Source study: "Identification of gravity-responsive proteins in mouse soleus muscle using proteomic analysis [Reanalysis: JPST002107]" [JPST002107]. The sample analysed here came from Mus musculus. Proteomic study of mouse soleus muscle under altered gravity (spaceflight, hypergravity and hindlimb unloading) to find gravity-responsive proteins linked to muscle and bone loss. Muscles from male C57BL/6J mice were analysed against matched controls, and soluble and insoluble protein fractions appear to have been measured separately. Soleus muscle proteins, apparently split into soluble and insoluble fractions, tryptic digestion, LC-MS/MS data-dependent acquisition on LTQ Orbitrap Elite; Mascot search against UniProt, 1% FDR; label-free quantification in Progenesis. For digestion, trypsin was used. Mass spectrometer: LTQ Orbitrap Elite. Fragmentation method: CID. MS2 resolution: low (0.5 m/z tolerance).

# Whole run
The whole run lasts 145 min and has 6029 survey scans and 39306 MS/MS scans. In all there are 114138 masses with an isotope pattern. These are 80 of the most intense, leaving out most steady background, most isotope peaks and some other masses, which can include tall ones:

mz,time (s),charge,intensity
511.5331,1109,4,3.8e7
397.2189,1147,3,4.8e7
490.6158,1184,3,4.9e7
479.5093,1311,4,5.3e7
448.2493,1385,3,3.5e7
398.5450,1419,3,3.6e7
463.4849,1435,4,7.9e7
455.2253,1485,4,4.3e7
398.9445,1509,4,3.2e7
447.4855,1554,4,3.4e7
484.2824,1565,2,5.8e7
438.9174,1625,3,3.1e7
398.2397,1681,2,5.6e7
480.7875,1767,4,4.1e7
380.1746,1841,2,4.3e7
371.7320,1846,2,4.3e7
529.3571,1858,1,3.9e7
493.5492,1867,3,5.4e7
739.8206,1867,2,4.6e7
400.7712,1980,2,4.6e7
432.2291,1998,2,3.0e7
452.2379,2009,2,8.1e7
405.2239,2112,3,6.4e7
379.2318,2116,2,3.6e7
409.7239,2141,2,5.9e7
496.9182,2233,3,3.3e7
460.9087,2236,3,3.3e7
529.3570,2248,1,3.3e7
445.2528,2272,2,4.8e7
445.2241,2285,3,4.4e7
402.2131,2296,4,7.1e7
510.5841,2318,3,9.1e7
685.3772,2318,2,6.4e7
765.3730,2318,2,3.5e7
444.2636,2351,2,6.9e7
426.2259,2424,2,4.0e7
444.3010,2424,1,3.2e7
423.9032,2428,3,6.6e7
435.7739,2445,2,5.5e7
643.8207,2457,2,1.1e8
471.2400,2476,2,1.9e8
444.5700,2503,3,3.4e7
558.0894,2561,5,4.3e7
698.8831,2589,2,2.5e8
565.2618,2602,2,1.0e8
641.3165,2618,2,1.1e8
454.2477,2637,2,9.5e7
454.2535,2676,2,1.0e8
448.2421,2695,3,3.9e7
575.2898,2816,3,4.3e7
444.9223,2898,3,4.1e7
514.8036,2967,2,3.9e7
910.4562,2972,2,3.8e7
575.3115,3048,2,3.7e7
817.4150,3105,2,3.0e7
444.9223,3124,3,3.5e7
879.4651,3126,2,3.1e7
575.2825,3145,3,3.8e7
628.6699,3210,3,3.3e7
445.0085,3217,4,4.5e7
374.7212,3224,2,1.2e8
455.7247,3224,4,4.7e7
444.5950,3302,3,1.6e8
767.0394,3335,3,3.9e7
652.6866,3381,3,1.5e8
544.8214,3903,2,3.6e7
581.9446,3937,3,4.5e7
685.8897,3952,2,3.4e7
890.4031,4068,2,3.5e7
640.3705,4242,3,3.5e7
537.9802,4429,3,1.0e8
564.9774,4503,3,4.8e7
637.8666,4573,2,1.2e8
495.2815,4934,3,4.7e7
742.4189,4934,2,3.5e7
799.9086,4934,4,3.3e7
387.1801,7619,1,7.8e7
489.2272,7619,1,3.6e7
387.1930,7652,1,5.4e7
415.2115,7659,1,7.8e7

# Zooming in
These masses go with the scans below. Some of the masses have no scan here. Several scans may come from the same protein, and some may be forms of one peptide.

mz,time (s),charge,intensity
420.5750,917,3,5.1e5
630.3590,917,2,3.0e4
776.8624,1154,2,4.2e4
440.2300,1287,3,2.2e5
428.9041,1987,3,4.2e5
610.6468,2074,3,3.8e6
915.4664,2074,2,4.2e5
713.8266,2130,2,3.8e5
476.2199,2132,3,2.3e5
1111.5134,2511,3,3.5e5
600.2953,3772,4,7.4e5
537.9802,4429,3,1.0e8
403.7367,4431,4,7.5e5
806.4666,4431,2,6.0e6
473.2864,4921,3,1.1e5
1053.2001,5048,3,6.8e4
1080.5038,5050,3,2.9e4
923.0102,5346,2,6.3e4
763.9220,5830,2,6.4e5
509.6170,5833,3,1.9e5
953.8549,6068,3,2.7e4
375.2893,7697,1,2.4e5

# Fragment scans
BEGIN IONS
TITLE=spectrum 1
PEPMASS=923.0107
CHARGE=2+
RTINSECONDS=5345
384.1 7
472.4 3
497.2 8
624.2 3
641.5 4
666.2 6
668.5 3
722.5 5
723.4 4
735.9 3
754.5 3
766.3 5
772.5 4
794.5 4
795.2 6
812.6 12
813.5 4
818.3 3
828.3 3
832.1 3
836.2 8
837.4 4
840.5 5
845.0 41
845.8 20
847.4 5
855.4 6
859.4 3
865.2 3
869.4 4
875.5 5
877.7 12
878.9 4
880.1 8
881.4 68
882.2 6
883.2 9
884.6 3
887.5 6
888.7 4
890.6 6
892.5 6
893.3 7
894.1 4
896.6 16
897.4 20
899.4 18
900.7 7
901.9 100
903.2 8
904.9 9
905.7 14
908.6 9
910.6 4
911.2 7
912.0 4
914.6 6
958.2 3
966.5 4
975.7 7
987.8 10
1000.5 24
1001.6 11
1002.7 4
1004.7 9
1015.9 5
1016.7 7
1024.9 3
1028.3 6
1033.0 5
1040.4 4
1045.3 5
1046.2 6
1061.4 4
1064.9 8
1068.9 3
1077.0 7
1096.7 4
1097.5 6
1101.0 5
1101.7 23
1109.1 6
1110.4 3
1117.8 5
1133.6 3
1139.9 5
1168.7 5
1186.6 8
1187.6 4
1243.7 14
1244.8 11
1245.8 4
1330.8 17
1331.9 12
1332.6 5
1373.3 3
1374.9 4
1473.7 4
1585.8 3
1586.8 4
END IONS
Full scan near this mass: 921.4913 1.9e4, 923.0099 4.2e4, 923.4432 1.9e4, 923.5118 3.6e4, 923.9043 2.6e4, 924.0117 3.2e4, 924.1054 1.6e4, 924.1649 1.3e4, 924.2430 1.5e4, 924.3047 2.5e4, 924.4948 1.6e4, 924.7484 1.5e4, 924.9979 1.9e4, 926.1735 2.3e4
Annotation: b4-H2O+ = 384.1; y4+ = 472.4; b5-H2O+ = 497.2; y7+ = 812.6; y7+ M+1 = 813.5; y16++ = 845.0; y8+ = 899.4; y9+ = 1000.5; y9+ M+1 = 1001.6; y10-H2O+ = 1168.7; y10+ = 1186.6; y10+ M+1 = 1187.6; y11+ = 1243.7; y11+ M+1 = 1244.8; y12+ = 1330.8; y12+ M+1 = 1331.9; b15+ = 1585.8; b15+ M+1 = 1586.8
First choice: [Carbamyl]-LTGSLSGWTSPKDVILK
ID confidence: 85%
Not ruled out: other, probability 15%
Protein: Aconitate hydratase, mitochondrial (Aco2, Q99KI0)

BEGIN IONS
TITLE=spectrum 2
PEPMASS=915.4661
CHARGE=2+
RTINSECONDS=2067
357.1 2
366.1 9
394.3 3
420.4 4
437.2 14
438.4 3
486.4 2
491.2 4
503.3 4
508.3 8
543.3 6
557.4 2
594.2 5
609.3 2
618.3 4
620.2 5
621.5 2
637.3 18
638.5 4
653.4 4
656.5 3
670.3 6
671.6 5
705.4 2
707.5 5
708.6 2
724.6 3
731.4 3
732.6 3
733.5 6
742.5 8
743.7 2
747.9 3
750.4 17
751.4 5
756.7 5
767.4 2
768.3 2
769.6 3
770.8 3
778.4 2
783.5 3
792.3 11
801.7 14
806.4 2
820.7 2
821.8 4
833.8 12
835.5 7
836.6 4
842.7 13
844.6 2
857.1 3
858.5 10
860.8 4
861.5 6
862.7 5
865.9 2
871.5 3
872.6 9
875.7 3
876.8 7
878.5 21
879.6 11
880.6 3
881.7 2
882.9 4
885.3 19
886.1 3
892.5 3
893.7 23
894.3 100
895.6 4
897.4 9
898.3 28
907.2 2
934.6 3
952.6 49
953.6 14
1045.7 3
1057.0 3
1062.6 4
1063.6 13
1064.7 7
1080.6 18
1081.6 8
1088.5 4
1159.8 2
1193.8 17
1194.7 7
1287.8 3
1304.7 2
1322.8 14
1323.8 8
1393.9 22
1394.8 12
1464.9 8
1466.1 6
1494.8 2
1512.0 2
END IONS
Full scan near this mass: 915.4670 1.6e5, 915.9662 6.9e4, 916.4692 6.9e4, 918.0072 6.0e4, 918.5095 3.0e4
Annotation: b3+ = 366.1; b4+ = 437.2; b5-NH3+ = 491.2; b5+ = 508.3; y5+ = 543.3; a6+ = 609.3; b6-NH3+ = 620.2; b6+ = 637.3; y7+ = 742.5; b7+ = 750.4; b7+ M+1 = 751.4; y15++ = 801.7; b16++ = 842.7; b8-NH3+ = 861.5; b8+ = 878.5; b8+ M+1 = 879.6; y9-H2O+ = 934.6; y9+ = 952.6; y9+ M+1 = 953.6; y10-H2O+ = 1062.6; y10-NH3+ = 1063.6; y10-NH3+ M+1 = 1064.7; y10+ = 1080.6; y10+ M+1 = 1081.6; b10+ = 1088.5; y11+ = 1193.8; y11+ M+1 = 1194.7; b12+ = 1287.8; y12-H2O+ = 1304.7; y12+ = 1322.8; y12+ M+1 = 1323.8; y13+ = 1393.9; y13+ M+1 = 1394.8; y14+ = 1464.9; y14+ M+1 = 1466.1; b14-NH3+ = 1494.8
First choice: [Carbamyl]-GQHAAEIQPLAQSHATK
ID confidence: 85%
Not ruled out: other, probability 15%
Protein: Myoglobin (Mb, P04247)

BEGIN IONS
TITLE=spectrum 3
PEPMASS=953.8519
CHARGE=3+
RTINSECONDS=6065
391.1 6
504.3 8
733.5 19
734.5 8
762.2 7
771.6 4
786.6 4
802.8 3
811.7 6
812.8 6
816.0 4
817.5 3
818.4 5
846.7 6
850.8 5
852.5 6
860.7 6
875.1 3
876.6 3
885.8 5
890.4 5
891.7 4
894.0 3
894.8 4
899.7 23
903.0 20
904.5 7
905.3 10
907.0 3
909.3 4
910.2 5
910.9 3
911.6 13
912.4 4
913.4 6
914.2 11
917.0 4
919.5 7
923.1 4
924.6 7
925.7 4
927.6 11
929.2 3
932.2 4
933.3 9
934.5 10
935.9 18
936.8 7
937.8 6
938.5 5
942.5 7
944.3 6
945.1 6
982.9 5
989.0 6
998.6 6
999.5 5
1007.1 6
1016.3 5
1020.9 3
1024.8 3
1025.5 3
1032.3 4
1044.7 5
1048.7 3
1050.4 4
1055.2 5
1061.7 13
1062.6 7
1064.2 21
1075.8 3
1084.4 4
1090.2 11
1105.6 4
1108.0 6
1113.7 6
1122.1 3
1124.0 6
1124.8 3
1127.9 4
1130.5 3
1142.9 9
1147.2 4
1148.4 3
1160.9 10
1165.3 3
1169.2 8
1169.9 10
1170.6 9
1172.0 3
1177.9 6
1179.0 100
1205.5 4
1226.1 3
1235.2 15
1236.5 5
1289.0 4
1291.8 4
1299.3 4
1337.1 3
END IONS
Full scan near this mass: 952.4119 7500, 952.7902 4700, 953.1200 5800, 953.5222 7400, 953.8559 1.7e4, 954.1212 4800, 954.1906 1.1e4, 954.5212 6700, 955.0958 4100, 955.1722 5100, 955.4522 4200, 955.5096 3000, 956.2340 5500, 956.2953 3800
Annotation: b4+ = 504.3; y6+ = 733.5; y6+ M+1 = 734.5; b7+ = 771.6; y7+ = 846.7; y9+ = 1061.7; y9+ M+1 = 1062.6; b20++ = 1064.2; y10+ or b22-NH3++ = 1160.9; y22++ = 1179.0; y23++ = 1235.2
First choice: YNILPVADGKAPFALQ[Deamidated]VNTLPLNFDK
ID confidence: 55%
Not ruled out: YNILPVADGKAPFALQVN[Deamidated]TLPLNFDK, probability 5%; other, probability 40%
Protein: Pregnancy zone protein (Pzp, Q61838), if the peptide is right

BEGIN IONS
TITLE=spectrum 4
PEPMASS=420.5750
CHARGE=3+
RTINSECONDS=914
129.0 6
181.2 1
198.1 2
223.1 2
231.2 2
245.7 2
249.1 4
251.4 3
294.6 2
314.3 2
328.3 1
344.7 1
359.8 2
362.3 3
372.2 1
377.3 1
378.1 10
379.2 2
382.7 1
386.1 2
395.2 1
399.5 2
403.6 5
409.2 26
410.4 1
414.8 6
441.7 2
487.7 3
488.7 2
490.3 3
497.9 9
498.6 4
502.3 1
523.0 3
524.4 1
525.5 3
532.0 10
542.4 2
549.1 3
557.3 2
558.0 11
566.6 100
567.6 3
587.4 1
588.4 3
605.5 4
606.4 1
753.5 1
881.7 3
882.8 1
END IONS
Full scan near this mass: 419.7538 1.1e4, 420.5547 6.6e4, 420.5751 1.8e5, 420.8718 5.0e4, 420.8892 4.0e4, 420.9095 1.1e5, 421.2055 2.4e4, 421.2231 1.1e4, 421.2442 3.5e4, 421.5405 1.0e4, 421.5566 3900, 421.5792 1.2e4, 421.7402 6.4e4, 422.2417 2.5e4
Annotation: y4++ = 245.7; b2-NH3+ = 249.1; y6++ = 359.8; y9+++ = 378.1; b6++ = 386.1; p-H2O+++ = 414.8; y4+ = 490.3; y8++ or b8-H2O++ = 497.9; y9++ = 566.6; y5-NH3+ = 588.4; y5+ = 605.5; y5+ M+1 = 606.4
First choice: KHIYIDKNTK
ID confidence: 99%
Protein: Succinate--CoA ligase [ADP/GDP-forming] subunit alpha, mitochondrial (Suclg1, Q9WUM5)

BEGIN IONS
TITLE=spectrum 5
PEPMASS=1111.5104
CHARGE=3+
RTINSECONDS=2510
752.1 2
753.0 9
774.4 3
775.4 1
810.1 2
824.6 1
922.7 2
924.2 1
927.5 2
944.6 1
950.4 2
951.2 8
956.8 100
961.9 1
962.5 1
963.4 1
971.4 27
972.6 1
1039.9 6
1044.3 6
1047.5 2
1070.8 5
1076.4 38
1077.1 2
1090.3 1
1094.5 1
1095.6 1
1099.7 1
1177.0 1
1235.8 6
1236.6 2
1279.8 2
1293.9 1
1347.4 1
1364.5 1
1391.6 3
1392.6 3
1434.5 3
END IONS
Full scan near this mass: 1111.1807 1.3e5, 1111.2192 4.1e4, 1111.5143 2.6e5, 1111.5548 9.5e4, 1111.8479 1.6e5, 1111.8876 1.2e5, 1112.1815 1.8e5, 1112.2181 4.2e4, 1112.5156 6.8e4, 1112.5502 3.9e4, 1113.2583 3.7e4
Annotation: y14++ = 753.0; y26-H2O+++ or y26-NH3+++ = 951.2; y26+++ = 956.8; y18++ or y9-H2O+ = 971.4; y19++ = 1039.9; y28+++ = 1044.3; b12+ = 1391.6; b12+ M+1 = 1392.6; y26++ = 1434.5
First choice: SDFDPGQDTYQHPPKDSSGQRVDVSPTSQ[Deamidated]R
ID confidence: 15%
Not ruled out: SDFDPGQDTYQHPPKDSSGQ[Deamidated]RVDVSPTSQR, probability 10%; SDFDPGQDTYQHPPKDSSGQRVDVSPTSQR at M+1, probability 5%; other, probability 70%
Protein: Aconitate hydratase, mitochondrial (Aco2, Q99KI0), if the peptide is right

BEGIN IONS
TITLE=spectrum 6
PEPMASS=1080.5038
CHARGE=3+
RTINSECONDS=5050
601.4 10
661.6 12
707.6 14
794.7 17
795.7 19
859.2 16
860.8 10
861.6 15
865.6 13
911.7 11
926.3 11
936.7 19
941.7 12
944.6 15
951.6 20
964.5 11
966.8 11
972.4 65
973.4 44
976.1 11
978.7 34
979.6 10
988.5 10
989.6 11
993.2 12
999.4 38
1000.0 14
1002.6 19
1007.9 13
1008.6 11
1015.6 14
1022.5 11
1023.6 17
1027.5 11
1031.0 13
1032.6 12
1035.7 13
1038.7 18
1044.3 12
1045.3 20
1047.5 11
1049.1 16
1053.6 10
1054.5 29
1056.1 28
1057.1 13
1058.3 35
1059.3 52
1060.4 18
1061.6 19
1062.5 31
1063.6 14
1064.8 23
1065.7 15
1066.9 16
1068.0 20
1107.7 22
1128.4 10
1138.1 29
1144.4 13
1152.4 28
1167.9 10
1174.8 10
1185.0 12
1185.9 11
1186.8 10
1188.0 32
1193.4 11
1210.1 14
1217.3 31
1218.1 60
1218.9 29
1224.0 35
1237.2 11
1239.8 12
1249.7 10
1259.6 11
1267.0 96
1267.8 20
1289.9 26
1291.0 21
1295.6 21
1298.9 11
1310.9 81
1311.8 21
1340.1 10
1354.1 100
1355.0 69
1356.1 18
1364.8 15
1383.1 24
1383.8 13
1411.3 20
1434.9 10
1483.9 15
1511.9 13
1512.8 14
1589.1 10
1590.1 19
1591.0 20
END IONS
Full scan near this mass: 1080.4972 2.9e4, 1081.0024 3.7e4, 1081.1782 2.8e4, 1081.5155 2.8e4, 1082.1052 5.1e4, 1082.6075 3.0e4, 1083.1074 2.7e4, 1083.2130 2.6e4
Annotation: none
First choice: unassigned

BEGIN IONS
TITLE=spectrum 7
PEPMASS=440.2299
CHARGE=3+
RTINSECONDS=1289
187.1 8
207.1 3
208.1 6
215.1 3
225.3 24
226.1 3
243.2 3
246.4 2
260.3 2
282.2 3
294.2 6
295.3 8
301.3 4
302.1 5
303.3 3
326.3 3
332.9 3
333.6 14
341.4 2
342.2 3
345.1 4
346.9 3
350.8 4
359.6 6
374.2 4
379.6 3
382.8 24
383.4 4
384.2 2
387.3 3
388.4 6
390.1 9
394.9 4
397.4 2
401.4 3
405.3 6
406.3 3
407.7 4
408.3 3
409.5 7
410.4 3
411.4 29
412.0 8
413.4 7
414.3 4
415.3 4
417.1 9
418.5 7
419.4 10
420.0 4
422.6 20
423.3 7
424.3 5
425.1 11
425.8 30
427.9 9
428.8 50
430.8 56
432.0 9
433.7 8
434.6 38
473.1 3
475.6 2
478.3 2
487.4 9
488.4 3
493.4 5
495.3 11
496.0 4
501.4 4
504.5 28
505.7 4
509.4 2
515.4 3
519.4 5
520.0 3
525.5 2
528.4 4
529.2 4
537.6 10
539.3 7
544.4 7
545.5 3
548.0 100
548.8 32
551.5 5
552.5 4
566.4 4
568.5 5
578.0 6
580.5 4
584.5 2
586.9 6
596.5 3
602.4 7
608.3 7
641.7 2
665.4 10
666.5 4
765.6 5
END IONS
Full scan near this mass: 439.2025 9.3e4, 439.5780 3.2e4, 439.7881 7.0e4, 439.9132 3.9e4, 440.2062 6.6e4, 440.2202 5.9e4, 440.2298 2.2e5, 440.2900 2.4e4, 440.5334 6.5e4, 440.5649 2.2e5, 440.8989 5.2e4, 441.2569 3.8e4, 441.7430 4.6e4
Annotation: b2+ = 225.3; y10+++ = 411.4; b7++ = 417.1; p-H2O+++ = 434.6; y4+ = 487.4; y4+ M+1 = 488.4; y8-H2O++ = 495.3; y8++ = 504.5; b9++ = 537.6; y9++ = 548.0; y5+ = 602.4
First choice: SHSGK[Carbamidomethyl]YDLQVK
ID confidence: 70%
Not ruled out: other, probability 30%
Protein: Myosin-binding protein C, slow-type (Mybpc1, A0A571BEN1), if the peptide is right

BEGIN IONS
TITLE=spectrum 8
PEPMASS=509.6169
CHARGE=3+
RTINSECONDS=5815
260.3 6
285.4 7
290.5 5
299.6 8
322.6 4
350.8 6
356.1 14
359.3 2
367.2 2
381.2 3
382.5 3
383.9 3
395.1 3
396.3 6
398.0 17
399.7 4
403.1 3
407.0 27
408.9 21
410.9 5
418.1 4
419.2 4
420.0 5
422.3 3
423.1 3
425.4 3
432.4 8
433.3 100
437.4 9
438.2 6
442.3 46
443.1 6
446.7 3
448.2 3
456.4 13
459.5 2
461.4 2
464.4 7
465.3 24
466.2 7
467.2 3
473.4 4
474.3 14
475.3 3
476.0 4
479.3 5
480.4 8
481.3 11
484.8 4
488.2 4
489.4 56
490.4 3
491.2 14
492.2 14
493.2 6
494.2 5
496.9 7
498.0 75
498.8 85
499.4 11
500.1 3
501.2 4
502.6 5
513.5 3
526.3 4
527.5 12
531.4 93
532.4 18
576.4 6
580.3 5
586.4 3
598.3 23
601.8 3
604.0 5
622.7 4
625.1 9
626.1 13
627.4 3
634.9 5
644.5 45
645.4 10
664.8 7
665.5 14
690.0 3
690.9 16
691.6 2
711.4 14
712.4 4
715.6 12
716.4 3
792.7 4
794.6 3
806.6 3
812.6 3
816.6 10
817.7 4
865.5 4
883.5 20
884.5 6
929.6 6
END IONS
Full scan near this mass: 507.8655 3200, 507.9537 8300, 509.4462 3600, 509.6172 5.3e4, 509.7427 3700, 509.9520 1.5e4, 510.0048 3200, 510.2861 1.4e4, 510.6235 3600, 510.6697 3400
Annotation: b7++ = 407.0; y8++ = 408.9; b8-H2O++ = 433.3; b8++ = 442.3; y9-H2O++ or y4-H2O+ = 456.4; y9++ = 465.3; y4+ = 474.3; y4+ M+1 = 475.3; b4-H2O+ = 481.3; b9++ = 498.8; b10++ = 527.5; y5+ = 531.4; y5+ M+1 = 532.4; b5+ = 598.3; y6+ = 644.5; b13++ = 690.9; b6+ = 711.4; b6+ M+1 = 712.4; y7+ = 715.6; y7+ M+1 = 716.4; y8+ = 816.6; y8+ M+1 = 817.7; b8+ = 883.5; b8+ M+1 = 884.5; y9+ = 929.6
First choice: [Carbamyl]-HGC[Carbamidomethyl]TVLTALGTILK
ID confidence: 85%
Not ruled out: other, probability 15%
Protein: Myoglobin (Mb, P04247)

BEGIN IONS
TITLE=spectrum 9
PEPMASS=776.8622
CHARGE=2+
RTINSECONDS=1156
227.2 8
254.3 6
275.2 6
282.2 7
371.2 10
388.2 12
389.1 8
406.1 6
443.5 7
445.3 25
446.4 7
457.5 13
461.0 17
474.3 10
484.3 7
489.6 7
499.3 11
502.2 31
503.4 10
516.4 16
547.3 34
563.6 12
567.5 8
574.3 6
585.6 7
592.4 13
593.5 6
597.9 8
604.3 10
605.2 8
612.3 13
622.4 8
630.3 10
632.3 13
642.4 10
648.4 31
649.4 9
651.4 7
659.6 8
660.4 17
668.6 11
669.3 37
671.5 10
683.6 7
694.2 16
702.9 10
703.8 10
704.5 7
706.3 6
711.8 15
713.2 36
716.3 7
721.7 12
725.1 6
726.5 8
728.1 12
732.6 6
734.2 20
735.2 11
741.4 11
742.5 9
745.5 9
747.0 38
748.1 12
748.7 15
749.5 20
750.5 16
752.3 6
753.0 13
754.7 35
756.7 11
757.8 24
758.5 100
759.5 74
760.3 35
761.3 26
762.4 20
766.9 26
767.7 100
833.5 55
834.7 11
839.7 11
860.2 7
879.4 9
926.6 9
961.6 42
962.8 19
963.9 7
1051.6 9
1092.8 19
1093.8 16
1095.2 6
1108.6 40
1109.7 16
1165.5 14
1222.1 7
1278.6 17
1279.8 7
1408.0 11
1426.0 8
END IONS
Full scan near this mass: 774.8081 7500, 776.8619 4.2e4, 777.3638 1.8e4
Annotation: y2+ = 275.2; y3+ = 388.2; b4+ = 461.0; y9++ = 547.3; b5-H2O+ = 574.3; b5+ = 592.4; b5+ M+1 = 593.5; y10++ = 604.3; y11++ = 669.3; y5-H2O+ = 671.5; p-H2O++ = 767.7; y7+ = 833.5; y8+ = 961.6; y8+ M+1 = 962.8; y9+ = 1092.8; y9+ M+1 = 1093.8; b10+ = 1165.5; b11+ = 1278.6; b11+ M+1 = 1279.8
First choice: SEEDMKGSE[Carbamidomethyl]DLKK
ID confidence: 45%
Not ruled out: SEEDMK[Carbamidomethyl]GSEDLKK, probability 10%; SEEDMKGSED[Carbamidomethyl]LKK, probability 5%; other, probability 40%
Protein: Myoglobin (Mb, P04247), if the peptide is right

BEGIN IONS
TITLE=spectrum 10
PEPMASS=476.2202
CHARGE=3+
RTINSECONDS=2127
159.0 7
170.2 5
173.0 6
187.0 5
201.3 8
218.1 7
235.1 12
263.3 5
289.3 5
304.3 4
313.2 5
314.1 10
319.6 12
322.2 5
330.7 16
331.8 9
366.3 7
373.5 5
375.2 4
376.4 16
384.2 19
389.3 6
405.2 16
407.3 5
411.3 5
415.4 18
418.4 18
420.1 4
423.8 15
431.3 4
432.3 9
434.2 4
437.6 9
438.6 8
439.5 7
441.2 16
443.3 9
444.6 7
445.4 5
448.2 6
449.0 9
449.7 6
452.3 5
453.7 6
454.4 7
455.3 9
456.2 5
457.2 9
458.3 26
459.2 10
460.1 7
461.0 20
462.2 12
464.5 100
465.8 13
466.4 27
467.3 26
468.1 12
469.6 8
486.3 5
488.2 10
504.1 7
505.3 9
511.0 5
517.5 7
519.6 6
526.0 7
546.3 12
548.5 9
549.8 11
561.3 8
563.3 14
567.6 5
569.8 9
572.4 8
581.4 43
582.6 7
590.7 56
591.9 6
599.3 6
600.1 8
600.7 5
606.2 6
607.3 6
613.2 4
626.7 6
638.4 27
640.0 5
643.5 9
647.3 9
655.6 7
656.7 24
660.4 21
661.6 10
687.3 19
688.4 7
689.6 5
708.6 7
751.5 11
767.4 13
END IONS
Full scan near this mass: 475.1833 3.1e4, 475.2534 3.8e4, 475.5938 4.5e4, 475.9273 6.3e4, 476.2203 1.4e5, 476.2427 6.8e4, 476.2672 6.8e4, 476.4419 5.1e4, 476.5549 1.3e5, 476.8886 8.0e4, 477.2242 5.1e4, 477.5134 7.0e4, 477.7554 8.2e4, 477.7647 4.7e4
Annotation: y2+ = 289.3; y5++ = 330.7; b6++ = 384.2; y3+ = 418.4; y6++ = 423.8; b4+ = 434.2; b8++ = 505.3; b9++ = 569.8; b5+ = 581.4; b5+ M+1 = 582.6; y5+ = 660.4; y5+ M+1 = 661.6; b6+ = 767.4
First choice: TGFQM[Oxidation]WLEENR
ID confidence: 90%
Protein: WD repeat and HMG-box DNA-binding protein 1 (Wdhd1, P59328)

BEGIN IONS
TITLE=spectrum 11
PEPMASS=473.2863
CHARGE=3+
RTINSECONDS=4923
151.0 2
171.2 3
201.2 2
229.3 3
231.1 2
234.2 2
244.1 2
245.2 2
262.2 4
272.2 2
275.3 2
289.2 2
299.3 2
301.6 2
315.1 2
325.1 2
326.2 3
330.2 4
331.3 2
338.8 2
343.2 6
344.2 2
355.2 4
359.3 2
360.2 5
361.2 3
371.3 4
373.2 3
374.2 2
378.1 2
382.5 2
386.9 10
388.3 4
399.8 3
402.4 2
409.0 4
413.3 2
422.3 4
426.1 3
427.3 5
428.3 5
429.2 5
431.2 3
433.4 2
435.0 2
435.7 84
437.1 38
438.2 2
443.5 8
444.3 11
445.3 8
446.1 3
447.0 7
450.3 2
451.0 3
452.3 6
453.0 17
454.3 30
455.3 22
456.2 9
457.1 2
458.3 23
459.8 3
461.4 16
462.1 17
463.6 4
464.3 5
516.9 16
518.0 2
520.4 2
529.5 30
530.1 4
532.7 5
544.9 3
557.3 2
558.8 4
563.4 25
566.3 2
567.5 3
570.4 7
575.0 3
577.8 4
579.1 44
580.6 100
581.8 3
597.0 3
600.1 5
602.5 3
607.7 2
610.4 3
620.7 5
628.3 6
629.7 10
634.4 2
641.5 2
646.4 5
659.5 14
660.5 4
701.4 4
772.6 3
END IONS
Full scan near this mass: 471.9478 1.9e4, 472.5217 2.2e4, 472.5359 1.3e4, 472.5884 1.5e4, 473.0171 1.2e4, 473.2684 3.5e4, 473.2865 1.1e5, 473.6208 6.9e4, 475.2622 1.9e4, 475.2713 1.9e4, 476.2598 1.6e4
Annotation: b2+ = 262.2; y7++ = 386.9; y3+ = 388.3; y10++ = 529.5; b11-H2O++ = 563.4; y11++ = 579.1; y5+ = 602.5; y12++ = 629.7; b6+ = 646.4; y6+ = 659.5; y6+ M+1 = 660.5; y7+ = 772.6
First choice: C[Carbamidomethyl]TVLTALGTILKK
ID confidence: 99%
Protein: Myoglobin (Mb, P04247)

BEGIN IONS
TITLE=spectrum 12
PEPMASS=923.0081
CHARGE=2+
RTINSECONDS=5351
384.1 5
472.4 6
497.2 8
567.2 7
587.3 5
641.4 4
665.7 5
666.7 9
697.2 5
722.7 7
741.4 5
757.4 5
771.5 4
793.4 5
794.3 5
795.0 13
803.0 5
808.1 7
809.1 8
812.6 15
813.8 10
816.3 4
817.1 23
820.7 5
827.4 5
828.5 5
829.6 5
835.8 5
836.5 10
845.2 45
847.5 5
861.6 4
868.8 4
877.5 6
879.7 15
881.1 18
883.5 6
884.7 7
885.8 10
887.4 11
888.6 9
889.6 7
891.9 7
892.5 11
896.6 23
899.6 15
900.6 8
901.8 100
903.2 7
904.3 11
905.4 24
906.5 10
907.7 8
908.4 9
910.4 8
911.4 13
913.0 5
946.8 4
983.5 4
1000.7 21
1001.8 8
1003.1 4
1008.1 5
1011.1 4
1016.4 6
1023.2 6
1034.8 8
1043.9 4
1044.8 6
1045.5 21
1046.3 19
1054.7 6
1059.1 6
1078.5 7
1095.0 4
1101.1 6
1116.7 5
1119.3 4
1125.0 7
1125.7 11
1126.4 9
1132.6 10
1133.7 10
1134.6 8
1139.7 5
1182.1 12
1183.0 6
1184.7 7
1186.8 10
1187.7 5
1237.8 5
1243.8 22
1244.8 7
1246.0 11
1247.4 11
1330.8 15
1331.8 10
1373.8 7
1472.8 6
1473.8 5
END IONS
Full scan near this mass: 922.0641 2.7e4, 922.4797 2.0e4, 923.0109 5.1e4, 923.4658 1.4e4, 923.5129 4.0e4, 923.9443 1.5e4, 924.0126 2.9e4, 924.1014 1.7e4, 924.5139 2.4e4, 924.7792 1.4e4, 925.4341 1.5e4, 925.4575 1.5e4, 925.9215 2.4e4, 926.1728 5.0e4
The same precursor as scan 1 and at about the same time. The peaks in common include that scan's y4+, y7+, y8+, y9+, y10+, y11+, y12+ and y16++.
Annotation: y4+ = 472.4; y5+ = 587.3; b7-H2O+ = 641.4; y7+ = 812.6; b8-H2O+ = 827.4; y16++ = 845.2; y8+ = 899.6; y8+ M+1 = 900.6; y9+ = 1000.7; y9+ M+1 = 1001.8; y10+ = 1186.8; y10+ M+1 = 1187.7; y11+ = 1243.8; y11+ M+1 = 1244.8; y12+ = 1330.8; y12+ M+1 = 1331.8; b13+ = 1373.8; b14+ = 1472.8; b14+ M+1 = 1473.8
First choice: [Carbamyl]-LTGSLSGWTSPKDVILK
ID confidence: 80%
Not ruled out: other, probability 20%
Protein: Aconitate hydratase, mitochondrial (Aco2, Q99KI0), if the peptide is right

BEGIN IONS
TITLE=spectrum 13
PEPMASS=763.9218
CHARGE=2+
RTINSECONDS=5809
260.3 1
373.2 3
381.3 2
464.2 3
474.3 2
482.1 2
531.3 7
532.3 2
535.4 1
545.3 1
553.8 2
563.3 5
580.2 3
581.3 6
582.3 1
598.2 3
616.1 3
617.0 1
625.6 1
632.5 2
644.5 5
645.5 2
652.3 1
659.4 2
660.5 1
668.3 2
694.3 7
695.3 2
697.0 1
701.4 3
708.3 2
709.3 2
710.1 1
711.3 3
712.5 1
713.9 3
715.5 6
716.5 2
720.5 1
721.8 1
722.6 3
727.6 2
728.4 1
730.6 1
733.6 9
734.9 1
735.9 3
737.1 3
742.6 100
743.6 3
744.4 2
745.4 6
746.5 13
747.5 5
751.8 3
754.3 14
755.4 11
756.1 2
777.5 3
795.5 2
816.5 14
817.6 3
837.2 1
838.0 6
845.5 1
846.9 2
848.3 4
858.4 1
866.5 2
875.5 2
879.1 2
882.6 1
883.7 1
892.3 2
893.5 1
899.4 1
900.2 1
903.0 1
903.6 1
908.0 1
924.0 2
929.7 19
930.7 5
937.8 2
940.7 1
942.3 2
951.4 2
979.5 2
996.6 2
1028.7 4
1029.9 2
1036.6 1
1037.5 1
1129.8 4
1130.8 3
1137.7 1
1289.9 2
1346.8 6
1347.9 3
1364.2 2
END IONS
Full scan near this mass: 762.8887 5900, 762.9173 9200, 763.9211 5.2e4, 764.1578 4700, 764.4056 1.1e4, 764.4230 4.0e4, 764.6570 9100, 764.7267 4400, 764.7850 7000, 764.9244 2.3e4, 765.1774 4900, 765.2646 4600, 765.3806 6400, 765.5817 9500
The same neutral mass as scan 8, in a different charge state and at about the same time. Recurring here: scan 8's b5+, b6+, y5+, y6+, y7+, y8+ and y9+.
Annotation: y3+ = 373.2; y5+ = 531.3; y5+ M+1 = 532.3; b5-H2O+ = 580.2; b5-NH3+ = 581.3; b5-NH3+ M+1 = 582.3; b5+ = 598.2; y6+ = 644.5; b6-NH3+ = 694.3; b6-NH3+ M+1 = 695.3; b6+ = 711.3; b6+ M+1 = 712.5; y7+ = 715.5; y7+ M+1 = 716.5; y8+ = 816.5; y8+ M+1 = 817.6; y9+ = 929.7; y9+ M+1 = 930.7; y10+ = 1028.7; y10+ M+1 = 1029.9; y11+ = 1129.8; y11+ M+1 = 1130.8; y12+ = 1289.9; y13+ = 1346.8; y13+ M+1 = 1347.9
First choice: [Carbamyl]-HGC[Carbamidomethyl]TVLTALGTILK
ID confidence: 90%
Protein: Myoglobin (Mb, P04247)

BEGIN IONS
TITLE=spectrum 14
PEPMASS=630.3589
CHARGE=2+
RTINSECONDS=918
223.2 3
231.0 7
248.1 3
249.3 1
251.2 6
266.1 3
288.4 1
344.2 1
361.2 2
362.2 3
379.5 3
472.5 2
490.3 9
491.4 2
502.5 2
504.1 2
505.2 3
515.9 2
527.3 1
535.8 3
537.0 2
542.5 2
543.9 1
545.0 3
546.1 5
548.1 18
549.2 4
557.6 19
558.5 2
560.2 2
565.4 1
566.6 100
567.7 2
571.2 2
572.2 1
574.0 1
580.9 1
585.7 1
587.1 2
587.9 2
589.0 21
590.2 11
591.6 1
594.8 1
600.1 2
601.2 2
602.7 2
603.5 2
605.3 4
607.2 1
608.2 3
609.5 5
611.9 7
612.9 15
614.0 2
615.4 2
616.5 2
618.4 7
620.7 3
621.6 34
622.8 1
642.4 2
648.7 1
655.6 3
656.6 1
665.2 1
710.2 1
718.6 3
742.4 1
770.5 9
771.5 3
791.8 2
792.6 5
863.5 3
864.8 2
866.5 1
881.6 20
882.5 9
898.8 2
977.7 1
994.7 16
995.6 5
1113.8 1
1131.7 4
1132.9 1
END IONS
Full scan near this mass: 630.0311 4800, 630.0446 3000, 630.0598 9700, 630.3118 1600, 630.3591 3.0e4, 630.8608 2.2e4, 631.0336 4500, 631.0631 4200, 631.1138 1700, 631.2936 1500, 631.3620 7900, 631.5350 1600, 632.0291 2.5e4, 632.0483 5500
Annotation: b3+ = 379.5; y4+ = 490.3; y4+ M+1 = 491.4; b4+ = 542.5; b9++ or y9-H2O++ = 557.6; y9++ = 566.6; p-H2O++ = 621.6; b5+ = 655.6; b5+ M+1 = 656.6; b6+ = 770.5; b6+ M+1 = 771.5; y7-H2O+ = 863.5; y7+ = 881.6; y7+ M+1 = 882.5; y8+ = 994.7; y9+ = 1131.7
First choice: KHIYIDKNTK
ID confidence: 99%
Protein: Succinate--CoA ligase [ADP/GDP-forming] subunit alpha, mitochondrial (Suclg1, Q9WUM5)

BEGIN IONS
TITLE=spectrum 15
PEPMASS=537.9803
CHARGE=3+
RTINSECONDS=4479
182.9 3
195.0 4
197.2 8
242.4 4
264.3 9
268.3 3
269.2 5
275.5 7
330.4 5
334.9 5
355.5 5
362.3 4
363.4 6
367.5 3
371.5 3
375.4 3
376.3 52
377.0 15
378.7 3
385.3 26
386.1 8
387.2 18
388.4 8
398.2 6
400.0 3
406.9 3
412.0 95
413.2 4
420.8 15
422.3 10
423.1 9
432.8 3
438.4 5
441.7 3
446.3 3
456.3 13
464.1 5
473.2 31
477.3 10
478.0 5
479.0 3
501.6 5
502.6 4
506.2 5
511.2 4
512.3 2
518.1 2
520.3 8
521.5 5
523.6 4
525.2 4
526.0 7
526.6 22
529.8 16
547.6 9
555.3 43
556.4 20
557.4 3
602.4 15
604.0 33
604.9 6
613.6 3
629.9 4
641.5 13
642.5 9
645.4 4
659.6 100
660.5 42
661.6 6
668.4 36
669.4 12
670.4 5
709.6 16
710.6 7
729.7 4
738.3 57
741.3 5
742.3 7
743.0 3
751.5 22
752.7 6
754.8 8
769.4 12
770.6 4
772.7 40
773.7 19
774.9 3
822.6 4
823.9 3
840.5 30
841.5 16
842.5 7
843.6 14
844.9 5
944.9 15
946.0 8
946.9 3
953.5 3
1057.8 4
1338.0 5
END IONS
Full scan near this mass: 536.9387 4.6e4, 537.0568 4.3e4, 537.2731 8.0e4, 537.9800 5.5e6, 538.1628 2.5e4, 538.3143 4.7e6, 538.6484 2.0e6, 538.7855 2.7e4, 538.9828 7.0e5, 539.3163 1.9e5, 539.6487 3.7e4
Compared with scan 11, the neutral mass is about 194.08 Da heavier. Shared peaks include that scan's y3+, y5+, y6+, y7+, y7++ and y10++. Shifted by that mass: that scan's b2+ to 456.3 (b4+ here), b6+ to 840.5 (b8+ here).
Annotation: b7-H2O++ = 376.3; b7++ = 385.3; y7++ = 387.2; y3+ = 388.4; b8-H2O++ = 412.0; b8++ = 420.8; y8++ = 422.3; b4+ = 456.3; y9++ = 473.2; b9++ = 477.3; y10++ = 529.8; b11-H2O++ = 547.6; b5+ = 555.3; y5+ = 602.4; b12-H2O++ = 604.0; y6-H2O+ = 641.5; y6+ = 659.6; y6+ M+1 = 660.5; b6+ = 668.4; y13++ = 709.6; y14++ = 738.3; b7-H2O+ = 751.5; b7-H2O+ M+1 = 752.7; b7+ = 769.4; b7+ M+1 = 770.6; y7+ = 772.7; y7+ M+1 = 773.7; b8+ = 840.5; b8+ M+1 = 841.5; y8+ = 843.6; b9+ = 953.5; y10+ = 1057.8
First choice: HGC[Carbamidomethyl]TVLTALGTILKK
ID confidence: 99%
Protein: Myoglobin (Mb, P04247)

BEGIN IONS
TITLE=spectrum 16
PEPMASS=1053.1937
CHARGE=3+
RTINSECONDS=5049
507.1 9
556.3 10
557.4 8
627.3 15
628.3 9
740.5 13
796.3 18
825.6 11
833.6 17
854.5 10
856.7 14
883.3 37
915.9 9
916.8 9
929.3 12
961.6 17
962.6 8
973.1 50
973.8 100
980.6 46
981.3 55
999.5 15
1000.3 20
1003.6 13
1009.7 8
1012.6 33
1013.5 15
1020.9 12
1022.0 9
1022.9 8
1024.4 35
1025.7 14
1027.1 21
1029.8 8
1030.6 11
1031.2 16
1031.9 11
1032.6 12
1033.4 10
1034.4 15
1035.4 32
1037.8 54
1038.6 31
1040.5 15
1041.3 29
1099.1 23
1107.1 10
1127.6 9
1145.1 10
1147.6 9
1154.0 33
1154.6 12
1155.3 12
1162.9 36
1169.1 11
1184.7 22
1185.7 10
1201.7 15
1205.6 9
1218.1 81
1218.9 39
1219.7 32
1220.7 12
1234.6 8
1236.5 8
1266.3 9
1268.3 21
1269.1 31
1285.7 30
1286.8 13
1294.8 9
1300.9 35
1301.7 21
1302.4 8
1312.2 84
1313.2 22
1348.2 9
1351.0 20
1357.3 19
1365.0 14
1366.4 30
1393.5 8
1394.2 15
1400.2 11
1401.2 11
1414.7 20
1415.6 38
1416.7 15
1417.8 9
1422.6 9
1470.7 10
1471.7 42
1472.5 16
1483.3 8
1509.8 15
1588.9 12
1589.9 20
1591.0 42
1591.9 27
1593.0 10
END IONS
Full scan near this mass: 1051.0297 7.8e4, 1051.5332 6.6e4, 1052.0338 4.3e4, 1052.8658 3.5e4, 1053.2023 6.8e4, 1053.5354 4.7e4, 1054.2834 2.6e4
Annotation: none
First choice: no reliable match

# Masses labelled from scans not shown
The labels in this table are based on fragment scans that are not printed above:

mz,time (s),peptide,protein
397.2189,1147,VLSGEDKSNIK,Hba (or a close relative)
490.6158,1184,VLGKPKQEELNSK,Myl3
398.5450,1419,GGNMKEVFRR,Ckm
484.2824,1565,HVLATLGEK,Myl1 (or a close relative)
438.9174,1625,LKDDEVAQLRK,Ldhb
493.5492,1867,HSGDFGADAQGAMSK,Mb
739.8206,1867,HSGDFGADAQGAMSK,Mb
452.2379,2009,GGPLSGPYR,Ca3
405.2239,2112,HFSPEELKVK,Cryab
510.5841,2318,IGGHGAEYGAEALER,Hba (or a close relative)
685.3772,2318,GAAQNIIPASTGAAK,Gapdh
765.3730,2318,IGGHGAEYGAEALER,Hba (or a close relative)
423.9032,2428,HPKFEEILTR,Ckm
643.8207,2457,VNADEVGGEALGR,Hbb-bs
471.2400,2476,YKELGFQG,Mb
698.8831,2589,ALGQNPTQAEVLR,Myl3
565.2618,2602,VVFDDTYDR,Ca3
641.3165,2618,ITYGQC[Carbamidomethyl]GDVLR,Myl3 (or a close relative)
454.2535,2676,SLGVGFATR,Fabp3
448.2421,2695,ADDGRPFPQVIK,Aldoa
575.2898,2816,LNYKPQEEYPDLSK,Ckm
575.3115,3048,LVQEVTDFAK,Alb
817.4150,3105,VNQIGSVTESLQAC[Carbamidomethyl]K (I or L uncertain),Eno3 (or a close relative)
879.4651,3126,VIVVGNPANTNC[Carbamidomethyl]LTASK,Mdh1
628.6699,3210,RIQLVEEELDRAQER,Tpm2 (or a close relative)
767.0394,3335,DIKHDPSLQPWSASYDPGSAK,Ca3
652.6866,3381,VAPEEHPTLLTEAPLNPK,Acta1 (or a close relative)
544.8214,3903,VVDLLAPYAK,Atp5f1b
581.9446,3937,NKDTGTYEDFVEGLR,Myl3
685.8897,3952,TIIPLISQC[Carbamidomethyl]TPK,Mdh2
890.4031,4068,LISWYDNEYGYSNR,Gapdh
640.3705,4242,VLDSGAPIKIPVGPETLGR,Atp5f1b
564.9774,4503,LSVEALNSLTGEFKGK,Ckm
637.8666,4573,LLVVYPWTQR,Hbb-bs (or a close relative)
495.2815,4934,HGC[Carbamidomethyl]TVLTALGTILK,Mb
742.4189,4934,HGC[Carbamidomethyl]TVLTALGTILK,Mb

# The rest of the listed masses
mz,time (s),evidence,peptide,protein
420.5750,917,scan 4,KHIYIDKNTK,Suclg1
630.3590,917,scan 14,KHIYIDKNTK,Suclg1
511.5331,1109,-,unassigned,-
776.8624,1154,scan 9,SEEDMKGSE[Carbamidomethyl]DLKK (only a guess),"Mb, if the peptide is right"
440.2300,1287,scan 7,SHSGK[Carbamidomethyl]YDLQVK (uncertain),"Mybpc1, if the peptide is right"
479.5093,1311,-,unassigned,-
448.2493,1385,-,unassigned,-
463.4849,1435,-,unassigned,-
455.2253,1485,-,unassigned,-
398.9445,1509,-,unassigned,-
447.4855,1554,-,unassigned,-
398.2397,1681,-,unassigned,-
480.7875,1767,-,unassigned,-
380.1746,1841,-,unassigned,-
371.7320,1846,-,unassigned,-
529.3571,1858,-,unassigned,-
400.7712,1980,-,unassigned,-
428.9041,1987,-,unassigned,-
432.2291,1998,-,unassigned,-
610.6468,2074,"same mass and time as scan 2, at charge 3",[Carbamyl]-GQHAAEIQPLAQSHATK,Mb
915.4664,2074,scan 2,[Carbamyl]-GQHAAEIQPLAQSHATK,Mb
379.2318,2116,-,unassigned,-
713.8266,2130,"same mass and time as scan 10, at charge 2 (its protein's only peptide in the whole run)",TGFQM[Oxidation]WLEENR,Wdhd1 (rests on one peptide)
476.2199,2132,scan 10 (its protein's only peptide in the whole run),TGFQM[Oxidation]WLEENR,Wdhd1 (rests on one peptide)
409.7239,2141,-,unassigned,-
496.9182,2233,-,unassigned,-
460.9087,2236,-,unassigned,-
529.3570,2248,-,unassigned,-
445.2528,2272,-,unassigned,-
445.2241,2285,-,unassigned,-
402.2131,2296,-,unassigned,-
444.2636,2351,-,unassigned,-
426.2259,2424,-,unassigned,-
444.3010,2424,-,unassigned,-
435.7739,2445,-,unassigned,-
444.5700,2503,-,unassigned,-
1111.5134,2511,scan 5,SDFDPGQDTYQHPPKDSSGQRVDVSPTSQ[Deamidated]R (only a guess),"Aco2, if the peptide is right"
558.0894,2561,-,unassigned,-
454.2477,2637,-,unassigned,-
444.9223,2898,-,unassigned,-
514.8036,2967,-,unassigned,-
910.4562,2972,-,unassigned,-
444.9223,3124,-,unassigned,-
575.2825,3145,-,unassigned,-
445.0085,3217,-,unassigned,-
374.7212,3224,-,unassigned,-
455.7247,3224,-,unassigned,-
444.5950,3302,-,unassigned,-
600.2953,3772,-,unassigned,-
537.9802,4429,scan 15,HGC[Carbamidomethyl]TVLTALGTILKK,Mb
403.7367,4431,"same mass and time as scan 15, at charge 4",HGC[Carbamidomethyl]TVLTALGTILKK,Mb
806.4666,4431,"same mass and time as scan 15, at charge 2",HGC[Carbamidomethyl]TVLTALGTILKK,Mb
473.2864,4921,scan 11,C[Carbamidomethyl]TVLTALGTILKK,Mb
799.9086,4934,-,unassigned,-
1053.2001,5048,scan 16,unassigned,-
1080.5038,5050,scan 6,unassigned,-
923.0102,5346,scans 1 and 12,[Carbamyl]-LTGSLSGWTSPKDVILK,Aco2
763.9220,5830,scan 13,[Carbamyl]-HGC[Carbamidomethyl]TVLTALGTILK,Mb
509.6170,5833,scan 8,[Carbamyl]-HGC[Carbamidomethyl]TVLTALGTILK,Mb
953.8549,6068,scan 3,YNILPVADGKAPFALQ[Deamidated]VNTLPLNFDK (uncertain),"Pzp, if the peptide is right"
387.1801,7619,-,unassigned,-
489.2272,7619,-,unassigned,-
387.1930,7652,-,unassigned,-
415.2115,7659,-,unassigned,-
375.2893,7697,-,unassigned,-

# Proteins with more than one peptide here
- Scans 2, 8, 11, 13 and 15: 4 peptides of Myoglobin (Mb, P04247). These scans cover residues 65-79 and 81-97 of its 154 residues. Scan 9 may belong here too.